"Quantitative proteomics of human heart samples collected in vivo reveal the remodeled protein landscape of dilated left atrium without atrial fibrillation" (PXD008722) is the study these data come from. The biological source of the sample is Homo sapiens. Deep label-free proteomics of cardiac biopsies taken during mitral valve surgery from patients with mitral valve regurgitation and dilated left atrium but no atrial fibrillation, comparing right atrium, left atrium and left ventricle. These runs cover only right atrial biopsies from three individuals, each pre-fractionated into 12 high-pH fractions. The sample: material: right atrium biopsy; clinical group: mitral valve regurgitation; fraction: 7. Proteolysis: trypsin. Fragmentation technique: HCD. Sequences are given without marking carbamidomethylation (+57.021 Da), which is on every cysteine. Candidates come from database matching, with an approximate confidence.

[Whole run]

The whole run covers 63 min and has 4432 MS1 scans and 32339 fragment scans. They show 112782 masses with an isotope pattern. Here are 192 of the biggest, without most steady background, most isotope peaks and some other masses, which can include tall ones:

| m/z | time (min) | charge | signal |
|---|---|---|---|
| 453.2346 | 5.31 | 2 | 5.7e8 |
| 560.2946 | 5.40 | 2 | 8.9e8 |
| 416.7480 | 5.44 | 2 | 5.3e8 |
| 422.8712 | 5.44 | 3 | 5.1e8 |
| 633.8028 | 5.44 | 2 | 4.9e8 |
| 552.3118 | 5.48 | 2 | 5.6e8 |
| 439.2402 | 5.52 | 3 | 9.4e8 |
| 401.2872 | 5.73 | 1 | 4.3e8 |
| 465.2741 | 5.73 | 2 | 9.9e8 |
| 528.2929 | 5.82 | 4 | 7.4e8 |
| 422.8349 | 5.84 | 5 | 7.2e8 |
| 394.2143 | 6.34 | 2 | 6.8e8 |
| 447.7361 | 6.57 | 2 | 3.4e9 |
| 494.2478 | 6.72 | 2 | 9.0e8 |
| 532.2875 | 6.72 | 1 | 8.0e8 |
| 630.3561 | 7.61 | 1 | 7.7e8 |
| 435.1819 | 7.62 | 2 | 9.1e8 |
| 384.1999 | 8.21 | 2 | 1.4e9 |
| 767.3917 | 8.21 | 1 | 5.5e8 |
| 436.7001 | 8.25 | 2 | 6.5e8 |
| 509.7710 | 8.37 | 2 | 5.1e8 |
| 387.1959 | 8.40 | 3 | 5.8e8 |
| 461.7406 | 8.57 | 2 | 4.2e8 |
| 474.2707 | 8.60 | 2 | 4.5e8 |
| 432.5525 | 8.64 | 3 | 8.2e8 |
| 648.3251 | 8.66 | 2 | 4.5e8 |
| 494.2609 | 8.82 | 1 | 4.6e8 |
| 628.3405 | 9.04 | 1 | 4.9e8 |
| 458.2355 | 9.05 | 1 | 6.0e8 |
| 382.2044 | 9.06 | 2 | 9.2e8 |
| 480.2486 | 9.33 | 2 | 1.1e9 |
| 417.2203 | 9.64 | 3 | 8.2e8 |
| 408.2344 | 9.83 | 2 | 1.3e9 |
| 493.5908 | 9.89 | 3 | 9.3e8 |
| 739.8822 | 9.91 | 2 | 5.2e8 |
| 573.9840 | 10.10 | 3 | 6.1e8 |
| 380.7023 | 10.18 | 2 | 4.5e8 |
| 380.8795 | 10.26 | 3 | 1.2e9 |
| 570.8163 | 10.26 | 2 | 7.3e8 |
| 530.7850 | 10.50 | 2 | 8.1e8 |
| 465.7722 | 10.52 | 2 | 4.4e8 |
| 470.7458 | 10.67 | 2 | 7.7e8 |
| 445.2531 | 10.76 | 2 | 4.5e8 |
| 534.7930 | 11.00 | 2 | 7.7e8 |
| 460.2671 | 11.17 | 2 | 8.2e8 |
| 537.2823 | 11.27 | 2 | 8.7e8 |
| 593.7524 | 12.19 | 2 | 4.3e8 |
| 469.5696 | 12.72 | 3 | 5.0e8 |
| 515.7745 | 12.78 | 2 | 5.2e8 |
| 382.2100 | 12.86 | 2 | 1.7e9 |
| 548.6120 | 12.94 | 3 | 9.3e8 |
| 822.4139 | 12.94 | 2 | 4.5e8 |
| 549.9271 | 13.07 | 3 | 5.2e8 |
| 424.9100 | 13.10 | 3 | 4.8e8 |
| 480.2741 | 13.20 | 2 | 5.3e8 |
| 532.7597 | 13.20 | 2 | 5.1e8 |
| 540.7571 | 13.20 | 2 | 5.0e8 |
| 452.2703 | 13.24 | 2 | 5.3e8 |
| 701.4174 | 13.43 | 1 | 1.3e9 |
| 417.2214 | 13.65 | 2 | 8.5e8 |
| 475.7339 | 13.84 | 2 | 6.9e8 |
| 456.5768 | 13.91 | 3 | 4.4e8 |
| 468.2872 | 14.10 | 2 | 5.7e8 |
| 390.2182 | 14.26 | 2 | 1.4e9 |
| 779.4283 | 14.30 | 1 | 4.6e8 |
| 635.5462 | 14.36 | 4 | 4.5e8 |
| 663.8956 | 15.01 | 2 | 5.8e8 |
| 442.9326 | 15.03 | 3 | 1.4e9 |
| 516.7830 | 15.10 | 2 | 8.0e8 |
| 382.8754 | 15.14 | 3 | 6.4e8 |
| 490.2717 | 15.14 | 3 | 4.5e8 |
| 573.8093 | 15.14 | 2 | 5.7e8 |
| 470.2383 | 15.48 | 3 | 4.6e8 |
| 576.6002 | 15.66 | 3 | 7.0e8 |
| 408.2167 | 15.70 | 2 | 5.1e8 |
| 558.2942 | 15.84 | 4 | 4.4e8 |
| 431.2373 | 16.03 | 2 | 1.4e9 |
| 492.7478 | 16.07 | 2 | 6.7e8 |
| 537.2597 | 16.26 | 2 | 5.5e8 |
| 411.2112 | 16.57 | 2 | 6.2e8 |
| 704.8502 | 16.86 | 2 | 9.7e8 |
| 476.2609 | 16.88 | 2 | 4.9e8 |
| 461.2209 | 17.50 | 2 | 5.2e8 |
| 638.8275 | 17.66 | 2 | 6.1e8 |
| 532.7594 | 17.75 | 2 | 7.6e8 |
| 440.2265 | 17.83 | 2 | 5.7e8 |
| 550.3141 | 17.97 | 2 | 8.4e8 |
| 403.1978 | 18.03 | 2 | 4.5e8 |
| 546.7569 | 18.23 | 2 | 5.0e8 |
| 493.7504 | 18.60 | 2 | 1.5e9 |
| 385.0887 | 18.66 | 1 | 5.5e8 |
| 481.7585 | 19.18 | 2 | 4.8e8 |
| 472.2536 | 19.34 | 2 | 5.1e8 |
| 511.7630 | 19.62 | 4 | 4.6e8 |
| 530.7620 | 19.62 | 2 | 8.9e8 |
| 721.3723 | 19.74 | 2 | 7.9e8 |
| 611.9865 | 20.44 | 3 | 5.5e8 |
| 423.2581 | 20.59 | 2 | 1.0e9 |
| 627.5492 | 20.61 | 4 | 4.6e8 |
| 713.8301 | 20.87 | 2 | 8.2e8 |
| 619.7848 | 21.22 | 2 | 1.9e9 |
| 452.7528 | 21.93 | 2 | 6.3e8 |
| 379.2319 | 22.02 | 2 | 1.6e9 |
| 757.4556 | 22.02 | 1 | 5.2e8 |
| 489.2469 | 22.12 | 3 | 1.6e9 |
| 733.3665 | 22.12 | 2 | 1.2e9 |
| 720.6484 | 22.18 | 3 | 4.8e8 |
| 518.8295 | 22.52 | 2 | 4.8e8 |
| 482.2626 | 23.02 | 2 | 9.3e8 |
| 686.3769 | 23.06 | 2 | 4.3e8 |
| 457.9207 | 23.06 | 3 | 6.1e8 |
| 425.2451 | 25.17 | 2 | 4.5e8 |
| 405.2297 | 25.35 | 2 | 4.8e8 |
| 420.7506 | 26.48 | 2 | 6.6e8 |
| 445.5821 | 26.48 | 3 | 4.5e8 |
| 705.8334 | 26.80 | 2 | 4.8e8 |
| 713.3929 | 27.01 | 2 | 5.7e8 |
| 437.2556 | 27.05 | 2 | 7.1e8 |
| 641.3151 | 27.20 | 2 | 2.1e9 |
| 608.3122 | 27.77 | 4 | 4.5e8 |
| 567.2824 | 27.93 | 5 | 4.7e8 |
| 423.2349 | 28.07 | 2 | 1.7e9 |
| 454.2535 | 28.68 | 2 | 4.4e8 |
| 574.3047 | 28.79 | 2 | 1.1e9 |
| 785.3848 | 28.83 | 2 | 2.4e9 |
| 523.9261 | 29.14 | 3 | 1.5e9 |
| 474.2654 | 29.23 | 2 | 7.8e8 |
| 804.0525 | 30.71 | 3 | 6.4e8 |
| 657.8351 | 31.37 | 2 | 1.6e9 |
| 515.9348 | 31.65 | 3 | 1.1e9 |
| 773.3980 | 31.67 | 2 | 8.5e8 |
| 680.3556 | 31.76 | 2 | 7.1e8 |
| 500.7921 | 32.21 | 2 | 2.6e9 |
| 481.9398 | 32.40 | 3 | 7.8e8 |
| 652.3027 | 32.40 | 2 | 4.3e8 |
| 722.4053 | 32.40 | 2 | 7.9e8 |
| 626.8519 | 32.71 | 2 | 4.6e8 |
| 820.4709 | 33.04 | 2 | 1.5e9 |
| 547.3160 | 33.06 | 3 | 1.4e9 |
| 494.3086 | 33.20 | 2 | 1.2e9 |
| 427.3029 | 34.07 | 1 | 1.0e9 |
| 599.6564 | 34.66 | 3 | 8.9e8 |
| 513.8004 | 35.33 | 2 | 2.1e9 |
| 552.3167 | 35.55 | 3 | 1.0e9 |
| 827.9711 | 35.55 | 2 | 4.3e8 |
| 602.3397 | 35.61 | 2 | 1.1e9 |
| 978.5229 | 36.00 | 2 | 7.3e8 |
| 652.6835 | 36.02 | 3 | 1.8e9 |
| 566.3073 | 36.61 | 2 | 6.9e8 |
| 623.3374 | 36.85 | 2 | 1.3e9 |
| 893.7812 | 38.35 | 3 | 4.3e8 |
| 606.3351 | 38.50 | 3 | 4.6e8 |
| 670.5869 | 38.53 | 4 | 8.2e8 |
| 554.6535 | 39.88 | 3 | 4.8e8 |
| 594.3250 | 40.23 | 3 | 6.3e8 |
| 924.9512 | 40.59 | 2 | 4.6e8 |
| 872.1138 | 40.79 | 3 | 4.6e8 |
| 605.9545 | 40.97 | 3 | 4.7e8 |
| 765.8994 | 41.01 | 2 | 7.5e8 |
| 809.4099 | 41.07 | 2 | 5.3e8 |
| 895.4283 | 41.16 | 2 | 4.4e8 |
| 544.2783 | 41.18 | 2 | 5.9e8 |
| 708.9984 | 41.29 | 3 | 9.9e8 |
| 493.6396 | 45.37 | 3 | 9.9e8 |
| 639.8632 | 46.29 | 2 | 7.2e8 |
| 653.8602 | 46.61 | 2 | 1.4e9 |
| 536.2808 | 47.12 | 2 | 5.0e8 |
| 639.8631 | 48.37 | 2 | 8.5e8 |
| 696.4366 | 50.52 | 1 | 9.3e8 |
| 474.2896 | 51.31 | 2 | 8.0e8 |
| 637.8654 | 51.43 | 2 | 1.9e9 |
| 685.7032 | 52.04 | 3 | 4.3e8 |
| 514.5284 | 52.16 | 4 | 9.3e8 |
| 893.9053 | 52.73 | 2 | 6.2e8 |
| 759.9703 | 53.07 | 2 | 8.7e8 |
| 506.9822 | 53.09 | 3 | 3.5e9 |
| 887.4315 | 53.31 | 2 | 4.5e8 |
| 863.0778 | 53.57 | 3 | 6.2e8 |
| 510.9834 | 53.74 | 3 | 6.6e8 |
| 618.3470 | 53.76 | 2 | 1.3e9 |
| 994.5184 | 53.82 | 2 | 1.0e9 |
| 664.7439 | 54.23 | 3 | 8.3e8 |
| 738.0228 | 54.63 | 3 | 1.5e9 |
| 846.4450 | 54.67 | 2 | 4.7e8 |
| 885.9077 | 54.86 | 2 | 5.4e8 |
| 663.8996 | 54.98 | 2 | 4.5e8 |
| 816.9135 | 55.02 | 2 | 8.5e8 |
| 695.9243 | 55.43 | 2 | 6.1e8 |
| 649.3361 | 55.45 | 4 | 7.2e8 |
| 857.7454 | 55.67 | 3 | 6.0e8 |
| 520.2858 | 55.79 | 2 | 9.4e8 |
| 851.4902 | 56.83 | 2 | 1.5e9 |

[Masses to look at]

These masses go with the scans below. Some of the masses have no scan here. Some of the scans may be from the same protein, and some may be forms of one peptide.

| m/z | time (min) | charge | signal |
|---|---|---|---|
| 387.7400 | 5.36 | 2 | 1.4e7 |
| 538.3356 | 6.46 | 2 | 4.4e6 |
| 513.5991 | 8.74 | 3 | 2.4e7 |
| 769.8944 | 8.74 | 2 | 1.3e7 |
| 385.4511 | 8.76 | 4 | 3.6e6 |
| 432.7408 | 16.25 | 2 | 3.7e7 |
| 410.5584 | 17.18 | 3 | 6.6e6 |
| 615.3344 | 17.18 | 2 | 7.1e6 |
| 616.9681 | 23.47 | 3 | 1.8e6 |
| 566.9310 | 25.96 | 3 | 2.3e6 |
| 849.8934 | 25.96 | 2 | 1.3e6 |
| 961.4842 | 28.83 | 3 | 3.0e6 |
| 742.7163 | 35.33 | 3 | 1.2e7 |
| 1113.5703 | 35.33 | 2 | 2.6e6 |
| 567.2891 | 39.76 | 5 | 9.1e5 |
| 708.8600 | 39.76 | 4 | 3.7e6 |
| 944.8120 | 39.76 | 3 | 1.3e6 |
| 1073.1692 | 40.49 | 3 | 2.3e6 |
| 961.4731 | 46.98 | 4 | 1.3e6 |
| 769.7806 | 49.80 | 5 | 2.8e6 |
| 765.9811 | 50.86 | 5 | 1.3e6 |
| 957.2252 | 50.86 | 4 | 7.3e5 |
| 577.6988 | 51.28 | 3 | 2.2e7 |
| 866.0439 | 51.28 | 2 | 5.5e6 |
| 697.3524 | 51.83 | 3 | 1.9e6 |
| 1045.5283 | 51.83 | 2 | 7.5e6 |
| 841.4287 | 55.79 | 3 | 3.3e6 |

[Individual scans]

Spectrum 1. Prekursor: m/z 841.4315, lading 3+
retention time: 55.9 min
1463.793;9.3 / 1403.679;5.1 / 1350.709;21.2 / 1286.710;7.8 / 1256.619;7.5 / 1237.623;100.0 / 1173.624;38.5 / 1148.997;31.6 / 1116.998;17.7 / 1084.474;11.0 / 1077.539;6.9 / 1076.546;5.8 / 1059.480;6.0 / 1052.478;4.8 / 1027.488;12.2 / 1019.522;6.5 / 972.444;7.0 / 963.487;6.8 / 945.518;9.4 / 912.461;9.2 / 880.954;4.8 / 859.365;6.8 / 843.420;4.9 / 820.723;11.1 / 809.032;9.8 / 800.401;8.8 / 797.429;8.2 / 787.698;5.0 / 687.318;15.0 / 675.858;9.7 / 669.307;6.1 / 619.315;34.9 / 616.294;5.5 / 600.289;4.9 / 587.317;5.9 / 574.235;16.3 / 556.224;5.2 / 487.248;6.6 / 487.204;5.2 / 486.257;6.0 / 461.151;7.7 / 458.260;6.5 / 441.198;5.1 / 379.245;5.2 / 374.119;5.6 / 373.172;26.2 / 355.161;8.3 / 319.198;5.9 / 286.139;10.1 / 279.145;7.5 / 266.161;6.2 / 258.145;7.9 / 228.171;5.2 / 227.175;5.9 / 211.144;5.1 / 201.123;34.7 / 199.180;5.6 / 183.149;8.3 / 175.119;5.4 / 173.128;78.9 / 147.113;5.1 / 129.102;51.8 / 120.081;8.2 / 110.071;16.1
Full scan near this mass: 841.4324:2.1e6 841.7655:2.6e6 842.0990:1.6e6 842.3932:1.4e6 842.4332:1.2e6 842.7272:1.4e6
Fragment ions: 175.119 (y1), 797.429 (y6), 912.461 (y7), 1027.488 (y8), 1237.623 (y10), 619.315 (y10++), 1350.709 (y11), 675.858 (y11++), 1463.793 (y12), 201.123 (b2), 258.145 (b3), 373.172 (b4), 486.257 (b5), 1059.480 (b10), 963.487 (y8-CH4SO), 1173.624 (y10-CH4SO), 587.317 (y10-CH4SO++), 1286.710 (y11-CH4SO), 355.161 (b4-H2O), 173.128 (a2), 458.260 (a5), 183.149 (internal LP-CO), 199.180 (internal LL-CO), 211.144 (internal LP), 227.175 (internal LL), 286.139 (internal LGD), 374.119 (internal DEE), 441.198 (internal PIDD), 461.151 (internal SDEE), 487.204 (internal DEEL)
Candidate sequences: {"SLGDISDEELLLPIDDYLAM(ox)KR": 0.99}
Source protein: Titin (TTN, Q8WZ42)

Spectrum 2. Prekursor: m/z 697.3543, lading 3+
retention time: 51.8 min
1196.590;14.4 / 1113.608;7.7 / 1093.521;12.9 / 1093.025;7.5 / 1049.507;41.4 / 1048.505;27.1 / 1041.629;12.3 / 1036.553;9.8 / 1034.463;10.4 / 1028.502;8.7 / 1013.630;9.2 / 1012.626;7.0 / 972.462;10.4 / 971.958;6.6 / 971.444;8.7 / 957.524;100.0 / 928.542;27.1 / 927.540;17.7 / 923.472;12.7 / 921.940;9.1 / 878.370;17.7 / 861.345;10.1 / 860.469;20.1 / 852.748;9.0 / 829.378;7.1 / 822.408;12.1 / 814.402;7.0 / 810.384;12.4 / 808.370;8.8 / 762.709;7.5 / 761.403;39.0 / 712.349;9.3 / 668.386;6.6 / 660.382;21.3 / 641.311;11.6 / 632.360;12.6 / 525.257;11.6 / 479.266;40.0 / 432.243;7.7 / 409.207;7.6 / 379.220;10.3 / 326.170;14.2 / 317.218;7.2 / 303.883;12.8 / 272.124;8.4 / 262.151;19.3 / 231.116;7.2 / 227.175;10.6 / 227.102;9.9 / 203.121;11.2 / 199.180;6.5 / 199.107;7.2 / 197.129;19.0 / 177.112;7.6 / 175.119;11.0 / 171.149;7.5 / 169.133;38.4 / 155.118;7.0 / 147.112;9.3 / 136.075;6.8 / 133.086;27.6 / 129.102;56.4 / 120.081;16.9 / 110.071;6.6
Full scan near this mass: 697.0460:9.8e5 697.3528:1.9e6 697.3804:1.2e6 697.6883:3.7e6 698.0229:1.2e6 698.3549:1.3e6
Fragment ions: 147.112 (y1), 317.218 (y3), 432.243 (y4), 632.360 (y6), 761.403 (y7), 860.469 (y8), 957.524 (y9), 479.266 (y9++), 1113.608 (y11), 231.116 (b2), 878.370 (b8), 1034.463 (b10), 129.102 (y1-H2O), 861.345 (b8-NH3), 203.121 (a2), 326.170 (internal PVE), 641.311 (internal PVETVD), 120.081 (immonium F)
Candidate sequences: {"VMAENEFGVGVPVETVDAVK": 0.99}
Source protein: Titin (TTN, Q8WZ42)

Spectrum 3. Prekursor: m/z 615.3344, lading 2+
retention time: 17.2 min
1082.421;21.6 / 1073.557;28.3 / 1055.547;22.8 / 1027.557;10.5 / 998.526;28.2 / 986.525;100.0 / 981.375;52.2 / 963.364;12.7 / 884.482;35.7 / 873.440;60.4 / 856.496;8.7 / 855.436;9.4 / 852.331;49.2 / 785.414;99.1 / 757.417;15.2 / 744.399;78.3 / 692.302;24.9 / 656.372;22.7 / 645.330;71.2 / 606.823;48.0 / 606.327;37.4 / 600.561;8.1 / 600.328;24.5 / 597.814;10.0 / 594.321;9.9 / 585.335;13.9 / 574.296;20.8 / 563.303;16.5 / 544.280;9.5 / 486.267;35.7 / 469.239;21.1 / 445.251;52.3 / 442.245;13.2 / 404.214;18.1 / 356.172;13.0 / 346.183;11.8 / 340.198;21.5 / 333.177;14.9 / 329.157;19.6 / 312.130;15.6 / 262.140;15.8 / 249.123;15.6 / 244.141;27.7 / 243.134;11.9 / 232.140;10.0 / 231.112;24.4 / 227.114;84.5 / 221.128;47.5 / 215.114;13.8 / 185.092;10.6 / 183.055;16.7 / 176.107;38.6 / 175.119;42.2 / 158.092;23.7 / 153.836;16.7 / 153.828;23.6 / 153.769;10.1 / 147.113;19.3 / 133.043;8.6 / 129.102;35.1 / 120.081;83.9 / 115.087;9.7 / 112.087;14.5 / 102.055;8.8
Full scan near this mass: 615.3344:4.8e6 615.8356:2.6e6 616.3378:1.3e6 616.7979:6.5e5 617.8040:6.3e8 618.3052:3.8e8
Fragment ions: 175.119 (y1), 232.140 (y2), 346.183 (y3), 445.251 (y4), 574.296 (y5), 645.330 (y6), 744.399 (y7), 873.440 (y8), 986.525 (y9), 244.141 (b2), 486.267 (b4), 585.335 (b5), 656.372 (b6), 785.414 (b7), 884.482 (b8), 998.526 (b9), 1055.547 (b10), 158.092 (y1-NH3), 215.114 (y2-NH3), 329.157 (y3-NH3), 855.436 (y8-H2O), 563.303 (y10-NH3++), 227.114 (b2-NH3), 340.198 (b3-NH3), 469.239 (b4-NH3), 757.417 (a7), 1027.557 (a10), 606.327 (precursor-H2O++), 606.823 (precursor-NH3++), 243.134 (internal LE), 102.055 (immonium E), 112.087 (immonium R-NH3)
Candidate sequences: {"SRLEVAEVNGR": 0.99}
Source protein: Calcium-binding and coiled-coil domain-containing protein 1 (CALCOCO1, Q9P1Z2)

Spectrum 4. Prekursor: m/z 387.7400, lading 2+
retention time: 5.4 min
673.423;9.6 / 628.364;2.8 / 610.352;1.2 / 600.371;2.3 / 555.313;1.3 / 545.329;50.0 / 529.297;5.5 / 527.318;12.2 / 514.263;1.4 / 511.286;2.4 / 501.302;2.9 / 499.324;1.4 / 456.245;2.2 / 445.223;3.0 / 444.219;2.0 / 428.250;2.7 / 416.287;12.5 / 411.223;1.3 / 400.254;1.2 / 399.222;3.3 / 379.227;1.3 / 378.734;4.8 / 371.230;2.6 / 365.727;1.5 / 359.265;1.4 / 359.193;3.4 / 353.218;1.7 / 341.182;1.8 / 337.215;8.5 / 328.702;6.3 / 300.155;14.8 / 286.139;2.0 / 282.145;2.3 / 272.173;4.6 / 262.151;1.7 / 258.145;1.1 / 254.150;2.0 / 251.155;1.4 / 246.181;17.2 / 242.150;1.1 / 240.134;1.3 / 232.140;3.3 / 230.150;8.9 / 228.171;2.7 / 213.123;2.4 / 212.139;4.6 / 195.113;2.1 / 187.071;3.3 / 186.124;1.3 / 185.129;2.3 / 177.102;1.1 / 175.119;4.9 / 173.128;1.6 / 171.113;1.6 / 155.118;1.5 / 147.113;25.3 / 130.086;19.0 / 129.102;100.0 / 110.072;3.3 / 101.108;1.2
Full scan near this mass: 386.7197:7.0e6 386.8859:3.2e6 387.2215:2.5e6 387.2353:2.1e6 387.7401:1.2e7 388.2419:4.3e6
Fragment ions: 147.113 (y1), 246.181 (y2), 359.265 (y3), 416.287 (y4), 545.329 (y5), 673.423 (y6), 337.215 (y6++), 230.150 (b2), 359.193 (b3), 529.297 (b5), 628.364 (b6), 129.102 (y1-H2O), 130.086 (y1-NH3), 228.171 (y2-H2O), 527.318 (y5-H2O), 328.702 (y6-NH3++), 212.139 (b2-H2O), 213.123 (b2-NH3), 341.182 (b3-H2O), 511.286 (b5-H2O), 610.352 (b6-H2O), 501.302 (a5), 600.371 (a6), 378.734 (precursor-H2O++), 379.227 (precursor-NH3++), 171.113 (internal GI), 187.071 (internal EG), 240.134 (internal KE-H2O), 258.145 (internal KE), 282.145 (internal EGI-H2O), 300.155 (internal EGI), 399.222 (internal EGIV), 428.250 (internal KEGI), 101.108 (immonium K)
Candidate sequences: {"TKEGIVK": 0.95}
Source protein: Titin (TTN, Q8WZ42)

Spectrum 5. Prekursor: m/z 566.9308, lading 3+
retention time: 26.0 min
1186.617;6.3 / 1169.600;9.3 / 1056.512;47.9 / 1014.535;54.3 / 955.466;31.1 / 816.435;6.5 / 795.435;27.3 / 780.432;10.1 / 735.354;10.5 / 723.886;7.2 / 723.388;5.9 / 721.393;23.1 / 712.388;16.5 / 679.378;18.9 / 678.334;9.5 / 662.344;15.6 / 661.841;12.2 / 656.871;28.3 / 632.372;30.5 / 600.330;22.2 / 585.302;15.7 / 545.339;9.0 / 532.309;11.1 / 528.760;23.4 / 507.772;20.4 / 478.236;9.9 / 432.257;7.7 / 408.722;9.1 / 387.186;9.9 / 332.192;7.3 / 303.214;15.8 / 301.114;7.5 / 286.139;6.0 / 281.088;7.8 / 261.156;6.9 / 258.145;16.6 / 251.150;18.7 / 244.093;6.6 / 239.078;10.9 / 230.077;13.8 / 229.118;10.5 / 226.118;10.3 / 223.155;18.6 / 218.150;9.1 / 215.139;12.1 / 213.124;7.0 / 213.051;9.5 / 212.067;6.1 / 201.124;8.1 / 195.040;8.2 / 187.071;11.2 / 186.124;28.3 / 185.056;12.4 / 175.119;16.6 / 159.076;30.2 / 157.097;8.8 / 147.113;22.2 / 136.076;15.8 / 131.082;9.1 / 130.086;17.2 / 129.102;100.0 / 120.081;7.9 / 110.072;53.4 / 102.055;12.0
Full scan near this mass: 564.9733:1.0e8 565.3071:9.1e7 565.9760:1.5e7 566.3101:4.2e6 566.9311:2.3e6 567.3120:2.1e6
Fragment ions: 175.119 (y1), 303.214 (y2), 432.257 (y3), 545.339 (y4), 632.372 (y5), 795.435 (y6), 955.466 (y7), 478.236 (y7++), 1056.512 (y8), 528.760 (y8++), 1169.600 (y9), 585.302 (y9++), 678.334 (y11++), 735.354 (y13++), 230.077 (b2), 212.067 (b2-H2O), 213.051 (b2-NH3), 244.093 (internal GGE), 301.114 (internal GGGE), 102.055 (immonium E), 136.076 (immonium Y)
Candidate sequences: {"DNGGGEITCYSIEKR": 0.99}
Source protein: Titin (TTN, Q8WZ42)

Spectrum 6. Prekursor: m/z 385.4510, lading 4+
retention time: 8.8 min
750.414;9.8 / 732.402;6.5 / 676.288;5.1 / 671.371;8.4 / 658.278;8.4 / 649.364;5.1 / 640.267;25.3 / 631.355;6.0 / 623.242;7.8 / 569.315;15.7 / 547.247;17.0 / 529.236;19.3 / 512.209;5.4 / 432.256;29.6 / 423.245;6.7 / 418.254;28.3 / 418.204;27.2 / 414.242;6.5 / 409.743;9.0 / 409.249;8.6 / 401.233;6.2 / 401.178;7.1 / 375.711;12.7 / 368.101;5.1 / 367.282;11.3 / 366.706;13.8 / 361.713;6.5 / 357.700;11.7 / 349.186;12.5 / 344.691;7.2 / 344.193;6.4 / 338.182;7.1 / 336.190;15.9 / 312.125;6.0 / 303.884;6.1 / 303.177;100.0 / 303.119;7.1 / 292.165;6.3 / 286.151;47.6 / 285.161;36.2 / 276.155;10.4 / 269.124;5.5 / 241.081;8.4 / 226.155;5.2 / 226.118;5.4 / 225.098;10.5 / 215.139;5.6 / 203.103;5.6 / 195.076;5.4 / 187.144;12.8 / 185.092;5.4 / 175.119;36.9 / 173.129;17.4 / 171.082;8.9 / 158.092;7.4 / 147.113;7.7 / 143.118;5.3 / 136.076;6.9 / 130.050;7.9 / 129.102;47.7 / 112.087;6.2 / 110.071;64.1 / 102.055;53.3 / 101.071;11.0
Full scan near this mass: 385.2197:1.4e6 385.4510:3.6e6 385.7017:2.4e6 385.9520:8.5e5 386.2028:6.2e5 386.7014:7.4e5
Fragment ions: 175.119 (y1), 303.177 (y2), 418.204 (y3), 547.247 (y4), 676.288 (y5), 292.165 (b2), 649.364 (b5), 750.414 (b6), 375.711 (b6++), 432.256 (b7++), 158.092 (y1-NH3), 286.151 (y2-NH3), 401.178 (y3-NH3), 529.236 (y4-H2O), 658.278 (y5-H2O), 631.355 (b5-H2O), 732.402 (b6-H2O), 366.706 (b6-H2O++), 423.245 (b7-H2O++), 101.071 (immonium Q), 102.055 (immonium E), 112.087 (immonium R-NH3), 136.076 (immonium Y)
Candidate sequences: {"KYKQTTIEEDQR": 0.99}
Source protein: Titin (TTN, Q8WZ42)

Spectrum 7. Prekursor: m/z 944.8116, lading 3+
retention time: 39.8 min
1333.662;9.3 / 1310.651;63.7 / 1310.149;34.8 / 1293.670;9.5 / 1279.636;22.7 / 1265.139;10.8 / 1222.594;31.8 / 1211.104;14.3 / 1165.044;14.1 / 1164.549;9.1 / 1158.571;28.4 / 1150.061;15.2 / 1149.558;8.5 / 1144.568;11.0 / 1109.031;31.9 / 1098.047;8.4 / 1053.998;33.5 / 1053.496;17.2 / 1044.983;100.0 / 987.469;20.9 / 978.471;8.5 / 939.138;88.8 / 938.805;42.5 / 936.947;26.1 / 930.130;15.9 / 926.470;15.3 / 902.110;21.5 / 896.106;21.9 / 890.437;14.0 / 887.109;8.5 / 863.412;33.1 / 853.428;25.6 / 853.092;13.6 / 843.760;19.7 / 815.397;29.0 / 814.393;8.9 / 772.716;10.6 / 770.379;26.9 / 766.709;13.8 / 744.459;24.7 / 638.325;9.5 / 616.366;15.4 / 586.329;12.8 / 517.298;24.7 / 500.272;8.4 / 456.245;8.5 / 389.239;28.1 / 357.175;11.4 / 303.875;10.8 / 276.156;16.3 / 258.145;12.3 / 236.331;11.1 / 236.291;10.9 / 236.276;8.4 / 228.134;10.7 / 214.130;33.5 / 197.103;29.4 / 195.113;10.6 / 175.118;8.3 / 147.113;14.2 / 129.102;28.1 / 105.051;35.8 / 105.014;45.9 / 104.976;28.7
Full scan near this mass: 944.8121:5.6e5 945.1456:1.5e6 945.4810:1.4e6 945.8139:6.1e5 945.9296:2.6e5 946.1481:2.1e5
Fragment ions: 147.113 (y1), 276.156 (y2), 389.239 (y3), 517.298 (y4), 616.366 (y5), 744.459 (y6), 1293.670 (y11), 1098.047 (y18++), 1211.104 (y20++), 1310.149 (y22++), 214.130 (b2), 638.325 (b6), 770.379 (b13++), 863.412 (b15++), 936.947 (b16++), 987.469 (b17++), 1044.983 (b18++), 1109.031 (b19++), 1158.571 (b20++), 1222.594 (b21++), 129.102 (y1-H2O), 258.145 (y2-H2O), 500.272 (y4-NH3), 197.103 (b2-NH3), 978.471 (b17-H2O++), 1149.558 (b20-H2O++), 1150.061 (b20-NH3++), 938.805 (precursor-H2O+++), 939.138 (precursor-NH3+++), 228.134 (internal VQ), 1310.651 (y22++ isotope)
Candidate sequences: {"GRPTPEITWSREEGEFTDKVQIEK": 0.99}
Source protein: Titin (TTN, Q8WZ42)

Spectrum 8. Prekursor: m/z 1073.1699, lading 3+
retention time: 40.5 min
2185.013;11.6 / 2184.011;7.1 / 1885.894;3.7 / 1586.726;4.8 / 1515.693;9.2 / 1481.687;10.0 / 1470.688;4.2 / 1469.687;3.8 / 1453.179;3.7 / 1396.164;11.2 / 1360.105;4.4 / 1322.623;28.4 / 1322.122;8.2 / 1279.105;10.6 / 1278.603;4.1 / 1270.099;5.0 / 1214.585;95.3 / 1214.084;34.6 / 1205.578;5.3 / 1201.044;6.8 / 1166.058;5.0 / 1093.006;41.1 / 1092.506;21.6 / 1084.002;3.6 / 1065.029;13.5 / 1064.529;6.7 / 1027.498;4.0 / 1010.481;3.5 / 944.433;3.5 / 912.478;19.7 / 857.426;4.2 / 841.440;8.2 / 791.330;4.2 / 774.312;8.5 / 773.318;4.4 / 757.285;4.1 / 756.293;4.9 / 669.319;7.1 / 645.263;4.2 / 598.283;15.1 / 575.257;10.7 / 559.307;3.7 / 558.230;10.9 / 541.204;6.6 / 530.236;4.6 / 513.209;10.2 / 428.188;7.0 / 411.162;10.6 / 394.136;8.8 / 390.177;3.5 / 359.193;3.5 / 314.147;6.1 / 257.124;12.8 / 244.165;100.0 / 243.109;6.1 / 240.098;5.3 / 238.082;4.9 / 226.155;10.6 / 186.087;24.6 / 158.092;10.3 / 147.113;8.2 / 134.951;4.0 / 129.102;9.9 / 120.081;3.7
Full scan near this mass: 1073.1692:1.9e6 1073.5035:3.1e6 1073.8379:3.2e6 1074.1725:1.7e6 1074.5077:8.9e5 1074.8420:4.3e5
Fragment ions: 147.113 (y1), 244.165 (y2), 359.193 (y3), 559.307 (y5), 841.440 (y8), 912.478 (y9), 1027.498 (y10), 1064.529 (y21++), 1214.084 (y24++), 1278.603 (y25++), 1322.122 (y26++), 186.087 (b2), 257.124 (b3), 314.147 (b4), 428.188 (b5), 575.257 (b6), 791.330 (b8), 129.102 (y1-H2O), 226.155 (y2-H2O), 1010.481 (y10-NH3), 1205.578 (y24-NH3++), 1270.099 (y25-NH3++), 240.098 (b3-NH3), 411.162 (b5-NH3), 558.230 (b6-NH3), 645.263 (b7-NH3), 773.318 (b8-H2O), 774.312 (b8-NH3), 158.092 (a2), 243.109 (internal AGN), 390.177 (internal AGNF), 598.283 (internal PNASLD), 120.081 (immonium F), 1065.029 (y21++ isotope), 1214.585 (y24++ isotope), 1279.105 (y25++ isotope)
Candidate sequences: {"NAAGNFSEPSDSSGAITARDEIDAPNASLDPK": 0.90}
Source protein: Titin (TTN, Q8WZ42)

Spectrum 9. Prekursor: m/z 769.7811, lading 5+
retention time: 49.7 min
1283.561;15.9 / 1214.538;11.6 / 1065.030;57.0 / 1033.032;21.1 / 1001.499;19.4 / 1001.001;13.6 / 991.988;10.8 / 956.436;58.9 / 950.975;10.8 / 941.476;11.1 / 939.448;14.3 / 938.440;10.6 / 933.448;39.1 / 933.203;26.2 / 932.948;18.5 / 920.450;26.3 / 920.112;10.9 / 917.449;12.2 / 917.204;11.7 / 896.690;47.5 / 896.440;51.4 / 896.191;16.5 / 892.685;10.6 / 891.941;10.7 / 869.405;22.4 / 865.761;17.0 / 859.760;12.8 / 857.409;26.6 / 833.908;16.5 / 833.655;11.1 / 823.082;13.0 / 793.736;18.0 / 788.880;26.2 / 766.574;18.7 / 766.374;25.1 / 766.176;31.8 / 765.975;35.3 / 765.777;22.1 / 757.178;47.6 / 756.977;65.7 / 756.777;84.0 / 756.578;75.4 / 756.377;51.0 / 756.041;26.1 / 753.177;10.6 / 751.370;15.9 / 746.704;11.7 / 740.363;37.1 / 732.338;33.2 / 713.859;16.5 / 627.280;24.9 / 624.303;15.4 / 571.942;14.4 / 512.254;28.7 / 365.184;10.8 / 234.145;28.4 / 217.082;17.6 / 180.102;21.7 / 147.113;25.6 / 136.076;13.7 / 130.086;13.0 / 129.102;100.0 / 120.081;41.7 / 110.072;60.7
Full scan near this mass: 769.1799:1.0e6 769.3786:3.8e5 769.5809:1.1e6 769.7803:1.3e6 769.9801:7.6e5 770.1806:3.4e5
Fragment ions: 147.113 (y1), 234.145 (y2), 365.184 (y3), 512.254 (y4), 627.280 (y5), 740.363 (y6), 869.405 (y7), 956.436 (y8), 624.303 (y10++), 732.338 (y12++), 788.880 (y13++), 857.409 (y14++), 571.942 (y14+++), 751.370 (b12++), 1001.001 (b17++), 1065.030 (b18++), 756.041 (b19+++), 793.736 (b20+++), 865.761 (b22+++), 920.112 (b23+++), 129.102 (y1-H2O), 130.086 (y1-NH3), 1214.538 (b10-H2O), 941.476 (b16-H2O++), 991.988 (b17-H2O++), 756.377 (precursor-CH4SO^5), 765.777 (precursor-NH3^5), 217.082 (internal SE), 110.072 (immonium H), 120.081 (immonium F), 136.076 (immonium Y), 756.578 (precursor-CH4SO^5 isotope), 756.777 (precursor-CH4SO^5 2nd isotope), 756.977 (precursor-CH4SO^5 3rd isotope), 765.975 (precursor-NH3^5 isotope), 766.176 (precursor-NH3^5 2nd isotope), 766.374 (precursor-NH3^5 3rd isotope), 920.450 (b23+++ isotope), 1001.499 (b17++ isotope)
Candidate sequences: {"IM(ox)AEREDEELLRPVTTTQHLSEYKSELDFMSK isolated at M+3": 0.90}
Source protein: Titin (TTN, Q8WZ42)

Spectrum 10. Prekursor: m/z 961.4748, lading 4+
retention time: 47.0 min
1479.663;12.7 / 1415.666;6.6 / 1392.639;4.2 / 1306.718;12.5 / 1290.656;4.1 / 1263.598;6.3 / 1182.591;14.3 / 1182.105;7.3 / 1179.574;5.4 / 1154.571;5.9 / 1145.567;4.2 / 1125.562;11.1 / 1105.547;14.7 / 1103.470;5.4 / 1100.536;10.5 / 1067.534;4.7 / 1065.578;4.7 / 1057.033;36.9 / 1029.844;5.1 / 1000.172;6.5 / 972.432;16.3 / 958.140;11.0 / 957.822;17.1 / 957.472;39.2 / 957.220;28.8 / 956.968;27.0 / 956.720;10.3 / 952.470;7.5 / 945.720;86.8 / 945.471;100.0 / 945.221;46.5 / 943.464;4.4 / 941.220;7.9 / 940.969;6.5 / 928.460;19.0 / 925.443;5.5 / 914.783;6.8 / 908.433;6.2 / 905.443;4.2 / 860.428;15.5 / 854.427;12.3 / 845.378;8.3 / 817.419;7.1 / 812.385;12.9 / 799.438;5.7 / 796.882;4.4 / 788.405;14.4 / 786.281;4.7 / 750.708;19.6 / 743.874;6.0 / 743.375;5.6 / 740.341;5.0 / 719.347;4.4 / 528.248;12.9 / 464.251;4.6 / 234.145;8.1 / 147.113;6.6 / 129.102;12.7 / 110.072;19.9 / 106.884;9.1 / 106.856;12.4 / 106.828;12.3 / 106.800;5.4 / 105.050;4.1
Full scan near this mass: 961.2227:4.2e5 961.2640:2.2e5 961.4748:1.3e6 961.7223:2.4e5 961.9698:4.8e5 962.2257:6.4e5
Fragment ions: 147.113 (y1), 234.145 (y2), 528.248 (y4), 972.432 (y8), 1100.536 (y9), 1263.598 (y10), 1392.639 (y11), 1479.663 (y12), 740.341 (y12++), 796.882 (y13++), 845.378 (b7), 1103.470 (b9), 743.375 (b12++), 1057.033 (b18++), 1125.562 (b19++), 750.708 (b19+++), 1182.105 (b20++), 788.405 (b20+++), 817.419 (b21+++), 860.428 (b22+++), 914.783 (b23+++), 957.472 (b24+++), 1105.547 (b28+++), 1154.571 (b29+++), 129.102 (y1-H2O), 464.251 (y4-CH4SO), 908.433 (y8-CH4SO), 1415.666 (y12-CH4SO), 945.221 (precursor-CH4SO++++), 956.720 (precursor-H2O++++), 956.968 (precursor-NH3++++), 110.072 (immonium H), 743.874 (b12++ isotope), 945.471 (precursor-CH4SO++++ isotope), 945.720 (precursor-CH4SO++++ 2nd isotope), 957.220 (precursor-NH3++++ isotope)
Candidate sequences: {"IMAEREDEELLRPVTTTQHLSEYKSELDFM(ox)SK isolated at M+1": 0.90}
Source protein: Titin (TTN, Q8WZ42)

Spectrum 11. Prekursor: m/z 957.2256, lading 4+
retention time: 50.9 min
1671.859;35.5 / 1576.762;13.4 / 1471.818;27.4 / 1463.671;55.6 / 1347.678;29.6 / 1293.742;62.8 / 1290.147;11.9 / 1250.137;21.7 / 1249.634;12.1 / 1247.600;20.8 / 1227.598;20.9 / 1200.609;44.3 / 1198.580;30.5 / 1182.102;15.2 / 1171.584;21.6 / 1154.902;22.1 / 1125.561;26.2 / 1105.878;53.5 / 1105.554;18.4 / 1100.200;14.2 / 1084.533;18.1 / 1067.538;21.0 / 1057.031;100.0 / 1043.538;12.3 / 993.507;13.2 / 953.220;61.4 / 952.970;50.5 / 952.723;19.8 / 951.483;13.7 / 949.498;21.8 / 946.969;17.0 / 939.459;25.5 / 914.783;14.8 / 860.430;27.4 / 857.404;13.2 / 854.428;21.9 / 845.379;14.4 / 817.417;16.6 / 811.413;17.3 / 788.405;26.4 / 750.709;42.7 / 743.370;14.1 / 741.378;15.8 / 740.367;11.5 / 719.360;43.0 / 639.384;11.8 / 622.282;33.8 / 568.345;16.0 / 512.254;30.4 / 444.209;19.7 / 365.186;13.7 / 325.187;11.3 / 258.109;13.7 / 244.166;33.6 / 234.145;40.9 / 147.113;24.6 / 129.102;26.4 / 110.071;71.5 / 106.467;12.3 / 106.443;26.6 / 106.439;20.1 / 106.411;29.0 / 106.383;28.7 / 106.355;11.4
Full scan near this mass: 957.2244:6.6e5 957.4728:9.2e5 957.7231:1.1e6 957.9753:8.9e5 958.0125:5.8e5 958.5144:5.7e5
Fragment ions: 147.113 (y1), 234.145 (y2), 365.186 (y3), 512.254 (y4), 740.367 (y6), 1084.533 (y9), 1247.600 (y10), 1463.671 (y12), 1576.762 (y13), 857.404 (y14++), 951.483 (y24+++), 845.379 (b7), 743.370 (b12++), 1057.031 (b18++), 1125.561 (b19++), 750.709 (b19+++), 1182.102 (b20++), 788.405 (b20+++), 817.417 (b21+++), 1290.147 (b22++), 860.430 (b22+++), 914.783 (b23+++), 1105.554 (b28+++), 129.102 (y1-H2O), 952.723 (precursor-H2O++++), 952.970 (precursor-NH3++++), 110.071 (immonium H), 953.220 (precursor-NH3++++ isotope)
Candidate sequences: {"IMAEREDEELLRPVTTTQHLSEYKSELDFMSK": 0.90}
Source protein: Titin (TTN, Q8WZ42)

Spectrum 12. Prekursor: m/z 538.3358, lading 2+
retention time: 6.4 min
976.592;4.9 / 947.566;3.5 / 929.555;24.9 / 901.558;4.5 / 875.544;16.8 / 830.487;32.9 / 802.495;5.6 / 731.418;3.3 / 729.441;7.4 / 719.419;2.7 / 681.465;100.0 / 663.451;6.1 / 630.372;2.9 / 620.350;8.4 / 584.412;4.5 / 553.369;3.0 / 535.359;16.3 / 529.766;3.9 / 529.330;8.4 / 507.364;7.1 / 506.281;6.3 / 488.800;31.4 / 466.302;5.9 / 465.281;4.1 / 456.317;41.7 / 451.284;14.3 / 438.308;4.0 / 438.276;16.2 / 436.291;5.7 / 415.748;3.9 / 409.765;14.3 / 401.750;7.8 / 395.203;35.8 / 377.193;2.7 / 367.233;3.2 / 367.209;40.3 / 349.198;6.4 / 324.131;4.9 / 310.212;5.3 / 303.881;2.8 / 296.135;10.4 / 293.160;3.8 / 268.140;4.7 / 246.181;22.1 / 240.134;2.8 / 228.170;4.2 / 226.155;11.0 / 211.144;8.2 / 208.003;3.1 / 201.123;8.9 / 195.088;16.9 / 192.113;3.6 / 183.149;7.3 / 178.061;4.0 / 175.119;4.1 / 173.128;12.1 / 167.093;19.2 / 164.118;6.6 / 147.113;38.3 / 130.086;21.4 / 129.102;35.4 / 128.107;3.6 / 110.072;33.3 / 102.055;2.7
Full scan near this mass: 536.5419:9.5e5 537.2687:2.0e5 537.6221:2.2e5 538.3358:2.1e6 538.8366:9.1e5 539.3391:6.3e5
Fragment ions: 147.113 (y1), 246.181 (y2), 456.317 (y4), 584.412 (y5), 681.465 (y6), 409.765 (y7++), 875.544 (y8), 438.276 (y8++), 976.592 (y9), 488.800 (y9++), 201.123 (b2), 395.203 (b4), 620.350 (b6), 830.487 (b8), 415.748 (b8++), 929.555 (b9), 465.281 (b9++), 129.102 (y1-H2O), 130.086 (y1-NH3), 228.170 (y2-H2O), 438.308 (y4-H2O), 240.134 (b3-H2O), 377.193 (b4-H2O), 173.128 (a2), 367.209 (a4), 802.495 (a8), 901.558 (a9), 529.330 (precursor-H2O++), 167.093 (internal GH-CO), 183.149 (internal PI-CO), 195.088 (internal GH), 211.144 (internal PI), 226.155 (internal PK), 296.135 (internal TGH), 310.212 (internal PIV), 436.291 (internal PKPI), 535.359 (internal PKPIV), 110.072 (immonium H)
Candidate sequences: {"VTGHPKPIVK": 0.99}
Source protein: Titin (TTN, Q8WZ42)

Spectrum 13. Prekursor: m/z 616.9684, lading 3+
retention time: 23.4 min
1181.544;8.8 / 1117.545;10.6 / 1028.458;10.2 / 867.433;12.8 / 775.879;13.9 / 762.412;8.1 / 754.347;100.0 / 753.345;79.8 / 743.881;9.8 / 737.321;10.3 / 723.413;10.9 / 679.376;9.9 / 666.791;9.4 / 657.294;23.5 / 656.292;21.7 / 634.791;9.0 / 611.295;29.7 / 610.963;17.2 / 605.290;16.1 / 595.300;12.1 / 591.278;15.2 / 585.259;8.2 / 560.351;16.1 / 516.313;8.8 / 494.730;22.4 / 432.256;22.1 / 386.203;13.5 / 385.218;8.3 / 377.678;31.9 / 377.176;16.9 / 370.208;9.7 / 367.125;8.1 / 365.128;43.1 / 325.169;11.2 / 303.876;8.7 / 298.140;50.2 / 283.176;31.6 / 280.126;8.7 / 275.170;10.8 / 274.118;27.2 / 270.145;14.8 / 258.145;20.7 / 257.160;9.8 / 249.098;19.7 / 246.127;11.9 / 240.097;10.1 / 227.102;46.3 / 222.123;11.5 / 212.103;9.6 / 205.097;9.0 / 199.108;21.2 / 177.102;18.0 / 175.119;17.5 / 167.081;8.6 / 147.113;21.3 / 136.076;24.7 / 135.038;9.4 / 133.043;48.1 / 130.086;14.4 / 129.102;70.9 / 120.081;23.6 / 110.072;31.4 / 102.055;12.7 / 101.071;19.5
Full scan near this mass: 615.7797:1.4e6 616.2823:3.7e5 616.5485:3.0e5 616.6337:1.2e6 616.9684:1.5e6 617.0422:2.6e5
Fragment ions: 175.119 (y1), 432.256 (y4), 560.351 (y5), 723.413 (y6), 240.097 (b2-H2O), 101.071 (a1), 610.963 (precursor-H2O+++), 611.295 (precursor-NH3+++), 102.055 (immonium E), 110.072 (immonium H), 136.076 (immonium Y)
Candidate sequences: {"QEHTELMEQYKGISR": 0.80, "DQM(ox)AATEQDKTPLQQK isolated at M+1": 0.05}
The evidence is split between these peptides.
Source protein: Calcium-binding and coiled-coil domain-containing protein 1 (CALCOCO1, Q9P1Z2), if the peptide is right

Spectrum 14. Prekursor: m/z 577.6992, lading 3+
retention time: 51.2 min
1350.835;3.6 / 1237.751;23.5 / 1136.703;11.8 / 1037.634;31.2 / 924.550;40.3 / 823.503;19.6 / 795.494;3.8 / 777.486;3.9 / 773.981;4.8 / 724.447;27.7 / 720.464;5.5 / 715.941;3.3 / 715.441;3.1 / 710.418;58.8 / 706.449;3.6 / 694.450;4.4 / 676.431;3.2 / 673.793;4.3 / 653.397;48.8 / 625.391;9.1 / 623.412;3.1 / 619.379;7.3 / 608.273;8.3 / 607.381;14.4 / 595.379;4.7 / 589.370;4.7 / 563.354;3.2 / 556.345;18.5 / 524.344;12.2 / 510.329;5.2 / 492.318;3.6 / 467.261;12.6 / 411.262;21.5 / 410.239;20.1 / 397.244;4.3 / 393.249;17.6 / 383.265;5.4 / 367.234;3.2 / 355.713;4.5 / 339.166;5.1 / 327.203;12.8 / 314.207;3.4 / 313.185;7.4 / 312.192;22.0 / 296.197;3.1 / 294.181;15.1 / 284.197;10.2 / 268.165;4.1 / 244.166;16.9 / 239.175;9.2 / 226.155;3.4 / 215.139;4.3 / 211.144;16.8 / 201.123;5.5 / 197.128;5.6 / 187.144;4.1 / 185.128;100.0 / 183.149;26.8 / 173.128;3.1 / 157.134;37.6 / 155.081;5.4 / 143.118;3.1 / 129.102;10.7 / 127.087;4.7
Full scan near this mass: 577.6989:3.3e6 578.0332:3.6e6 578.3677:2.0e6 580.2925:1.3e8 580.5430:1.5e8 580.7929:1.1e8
Fragment ions: 244.166 (y2), 556.345 (y5), 653.397 (y6), 327.203 (y6++), 710.418 (y7), 355.713 (y7++), 823.503 (y8), 924.550 (y9), 1037.634 (y10), 1136.703 (y11), 1237.751 (y12), 619.379 (y12++), 1350.835 (y13), 724.447 (y14++), 773.981 (y15++), 185.128 (b2), 284.197 (b3), 595.379 (b6), 694.450 (b7), 129.102 (y1-H2O), 226.155 (y2-H2O), 715.441 (y14-H2O++), 157.134 (a2), 127.087 (internal GP-CO), 155.081 (internal GP), 173.128 (internal TV-CO), 183.149 (internal PI-CO), 187.144 (internal IT-CO), 197.128 (internal VP), 201.123 (internal TV), 211.144 (internal PI), 215.139 (internal IT), 268.165 (internal AVP), 294.181 (internal PIT-H2O), 296.197 (internal ITV-H2O), 312.192 (internal PIT), 313.185 (internal PSK), 314.207 (internal ITV), 339.166 (internal GPPS), 410.239 (internal PPSK), 411.262 (internal VPIT), 524.344 (internal PITVI), 625.391 (internal PITVIT), 715.941 (y14-H2O++ isotope)
Candidate sequences: {"IAVPITVITLGPPSKPK": 0.99}
Source protein: Titin (TTN, Q8WZ42)

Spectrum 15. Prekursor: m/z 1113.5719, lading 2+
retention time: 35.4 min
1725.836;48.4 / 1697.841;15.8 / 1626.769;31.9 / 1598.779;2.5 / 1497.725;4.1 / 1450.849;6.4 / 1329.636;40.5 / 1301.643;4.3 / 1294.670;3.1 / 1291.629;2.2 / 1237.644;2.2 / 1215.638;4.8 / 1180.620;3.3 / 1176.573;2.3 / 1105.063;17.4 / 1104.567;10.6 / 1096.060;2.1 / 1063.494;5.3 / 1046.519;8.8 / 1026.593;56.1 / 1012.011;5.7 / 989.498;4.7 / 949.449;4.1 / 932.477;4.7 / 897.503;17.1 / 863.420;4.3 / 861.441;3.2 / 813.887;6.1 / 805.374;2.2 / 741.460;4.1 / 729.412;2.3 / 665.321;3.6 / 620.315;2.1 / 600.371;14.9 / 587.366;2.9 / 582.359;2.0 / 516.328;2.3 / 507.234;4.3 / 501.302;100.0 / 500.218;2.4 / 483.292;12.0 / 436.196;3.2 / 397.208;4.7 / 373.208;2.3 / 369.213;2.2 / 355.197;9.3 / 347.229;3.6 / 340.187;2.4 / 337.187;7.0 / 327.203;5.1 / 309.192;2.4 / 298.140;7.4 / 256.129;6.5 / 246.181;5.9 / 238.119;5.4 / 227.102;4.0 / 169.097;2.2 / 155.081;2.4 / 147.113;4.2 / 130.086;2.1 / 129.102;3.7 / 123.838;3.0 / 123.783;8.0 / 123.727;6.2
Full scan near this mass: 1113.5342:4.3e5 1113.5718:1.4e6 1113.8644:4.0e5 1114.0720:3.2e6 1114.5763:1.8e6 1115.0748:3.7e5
Fragment ions: 147.113 (y1), 246.181 (y2), 347.229 (y3), 501.302 (y5), 600.371 (y6), 729.412 (y7), 897.503 (y9), 1180.620 (y12), 1237.644 (y13), 1294.670 (y14), 516.328 (b4), 587.366 (b5), 861.441 (b7), 932.477 (b8), 989.498 (b9), 1046.519 (b10), 1329.636 (b13), 665.321 (b13++), 1497.725 (b15), 1626.769 (b16), 813.887 (b16++), 1725.836 (b17), 863.420 (b17++), 129.102 (y1-H2O), 130.086 (y1-NH3), 483.292 (y5-H2O), 582.359 (y6-H2O), 805.374 (b16-NH3++), 1301.643 (a13), 1598.779 (a16), 1697.841 (a17), 1104.567 (precursor-H2O++), 1105.063 (precursor-NH3++), 155.081 (internal GP), 169.097 (internal PA), 227.102 (internal EP), 238.119 (internal PGT-H2O), 256.129 (internal PGT), 298.140 (internal EPA), 355.197 (internal VPGT), 397.208 (internal PAEV)
Candidate sequences: {"FRVLACNAGGPGEPAEVPGTVK": 0.99}
Source protein: Titin (TTN, Q8WZ42)

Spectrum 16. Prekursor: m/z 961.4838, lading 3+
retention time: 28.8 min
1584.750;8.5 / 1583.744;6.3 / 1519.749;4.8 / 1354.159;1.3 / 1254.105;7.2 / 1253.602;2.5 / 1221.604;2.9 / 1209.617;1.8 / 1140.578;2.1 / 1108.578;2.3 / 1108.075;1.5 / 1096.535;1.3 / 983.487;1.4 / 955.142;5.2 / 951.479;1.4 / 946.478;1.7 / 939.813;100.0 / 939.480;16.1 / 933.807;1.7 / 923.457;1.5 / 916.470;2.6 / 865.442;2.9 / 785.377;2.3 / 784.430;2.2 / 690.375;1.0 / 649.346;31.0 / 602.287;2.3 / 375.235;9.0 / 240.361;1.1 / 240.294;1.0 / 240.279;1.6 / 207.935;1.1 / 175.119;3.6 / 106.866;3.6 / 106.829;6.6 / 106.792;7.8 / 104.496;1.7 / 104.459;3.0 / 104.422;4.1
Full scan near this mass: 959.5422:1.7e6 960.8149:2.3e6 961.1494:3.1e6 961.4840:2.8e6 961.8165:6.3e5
Fragment ions: 175.119 (y1), 375.235 (y3), 690.375 (y6), 916.470 (y8), 649.346 (y12++), 602.287 (b6), 1583.744 (b15), 1253.602 (b24++), 1209.617 (y11-NH3), 1519.749 (b15-CH4SO), 939.480 (precursor-CH4SO+++), 955.142 (precursor-NH3+++), 939.813 (precursor-CH4SO+++ isotope), 1254.105 (b24++ isotope), 1584.750 (b15 isotope)
Candidate sequences: {"ASEASRPIM(ox)AQNPVDAPGRPEVTDVTR isolated at M+2": 0.55}
Source protein: Titin (TTN, Q8WZ42), if the peptide is right

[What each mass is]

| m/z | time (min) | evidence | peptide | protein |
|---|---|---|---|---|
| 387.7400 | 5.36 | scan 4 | TKEGIVK | TTN |
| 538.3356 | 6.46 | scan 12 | VTGHPKPIVK | TTN |
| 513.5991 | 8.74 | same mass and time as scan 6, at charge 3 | KYKQTTIEEDQR | TTN |
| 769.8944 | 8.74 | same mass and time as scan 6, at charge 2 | KYKQTTIEEDQR | TTN |
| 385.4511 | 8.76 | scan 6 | KYKQTTIEEDQR | TTN |
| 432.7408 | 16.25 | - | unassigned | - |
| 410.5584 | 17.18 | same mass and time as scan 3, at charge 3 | SRLEVAEVNGR | CALCOCO1 |
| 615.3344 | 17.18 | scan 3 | SRLEVAEVNGR | CALCOCO1 |
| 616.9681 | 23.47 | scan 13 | QEHTELMEQYKGISR (uncertain) | CALCOCO1, if the peptide is right |
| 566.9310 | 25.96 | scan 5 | DNGGGEITCYSIEKR | TTN |
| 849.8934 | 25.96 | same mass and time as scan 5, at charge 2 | DNGGGEITCYSIEKR | TTN |
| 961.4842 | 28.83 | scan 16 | ASEASRPIM(ox)AQNPVDAPGRPEVTDVTR isolated at M+2 (uncertain) | TTN, if the peptide is right |
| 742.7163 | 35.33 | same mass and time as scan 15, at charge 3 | FRVLACNAGGPGEPAEVPGTVK | TTN |
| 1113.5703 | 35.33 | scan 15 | FRVLACNAGGPGEPAEVPGTVK | TTN |
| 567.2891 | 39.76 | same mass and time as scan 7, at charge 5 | GRPTPEITWSREEGEFTDKVQIEK | TTN |
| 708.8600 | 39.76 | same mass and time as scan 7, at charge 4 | GRPTPEITWSREEGEFTDKVQIEK | TTN |
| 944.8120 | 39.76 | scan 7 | GRPTPEITWSREEGEFTDKVQIEK | TTN |
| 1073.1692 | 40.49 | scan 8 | NAAGNFSEPSDSSGAITARDEIDAPNASLDPK | TTN |
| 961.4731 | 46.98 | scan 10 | IMAEREDEELLRPVTTTQHLSEYKSELDFM(ox)SK isolated at M+1 | TTN |
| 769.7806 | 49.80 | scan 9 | IM(ox)AEREDEELLRPVTTTQHLSEYKSELDFMSK isolated at M+3 | TTN |
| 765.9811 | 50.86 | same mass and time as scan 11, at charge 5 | IMAEREDEELLRPVTTTQHLSEYKSELDFMSK | TTN |
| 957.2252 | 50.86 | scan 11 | IMAEREDEELLRPVTTTQHLSEYKSELDFMSK | TTN |
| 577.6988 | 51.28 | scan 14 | IAVPITVITLGPPSKPK | TTN |
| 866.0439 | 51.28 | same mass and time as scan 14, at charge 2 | IAVPITVITLGPPSKPK | TTN |
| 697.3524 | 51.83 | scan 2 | VMAENEFGVGVPVETVDAVK | TTN |
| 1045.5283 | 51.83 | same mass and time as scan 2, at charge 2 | VMAENEFGVGVPVETVDAVK | TTN |
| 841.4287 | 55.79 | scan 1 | SLGDISDEELLLPIDDYLAM(ox)KR | TTN |

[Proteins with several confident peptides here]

- Scans 1, 2, 4, 5, 6, 7, 8, 9, 10, 11, 12, 14 and 15: 11 peptides of Titin (TTN, Q8WZ42). These scans cover residues 24977-25000, 25116-25135, 25608-25639, 28572-28588, 28610-28624, 31032-31053, 31878-31887, 32906-32917, 33013-33034, 33123-33154 and 34040-34046 of its 34350 residues. Scan 16 may belong here too.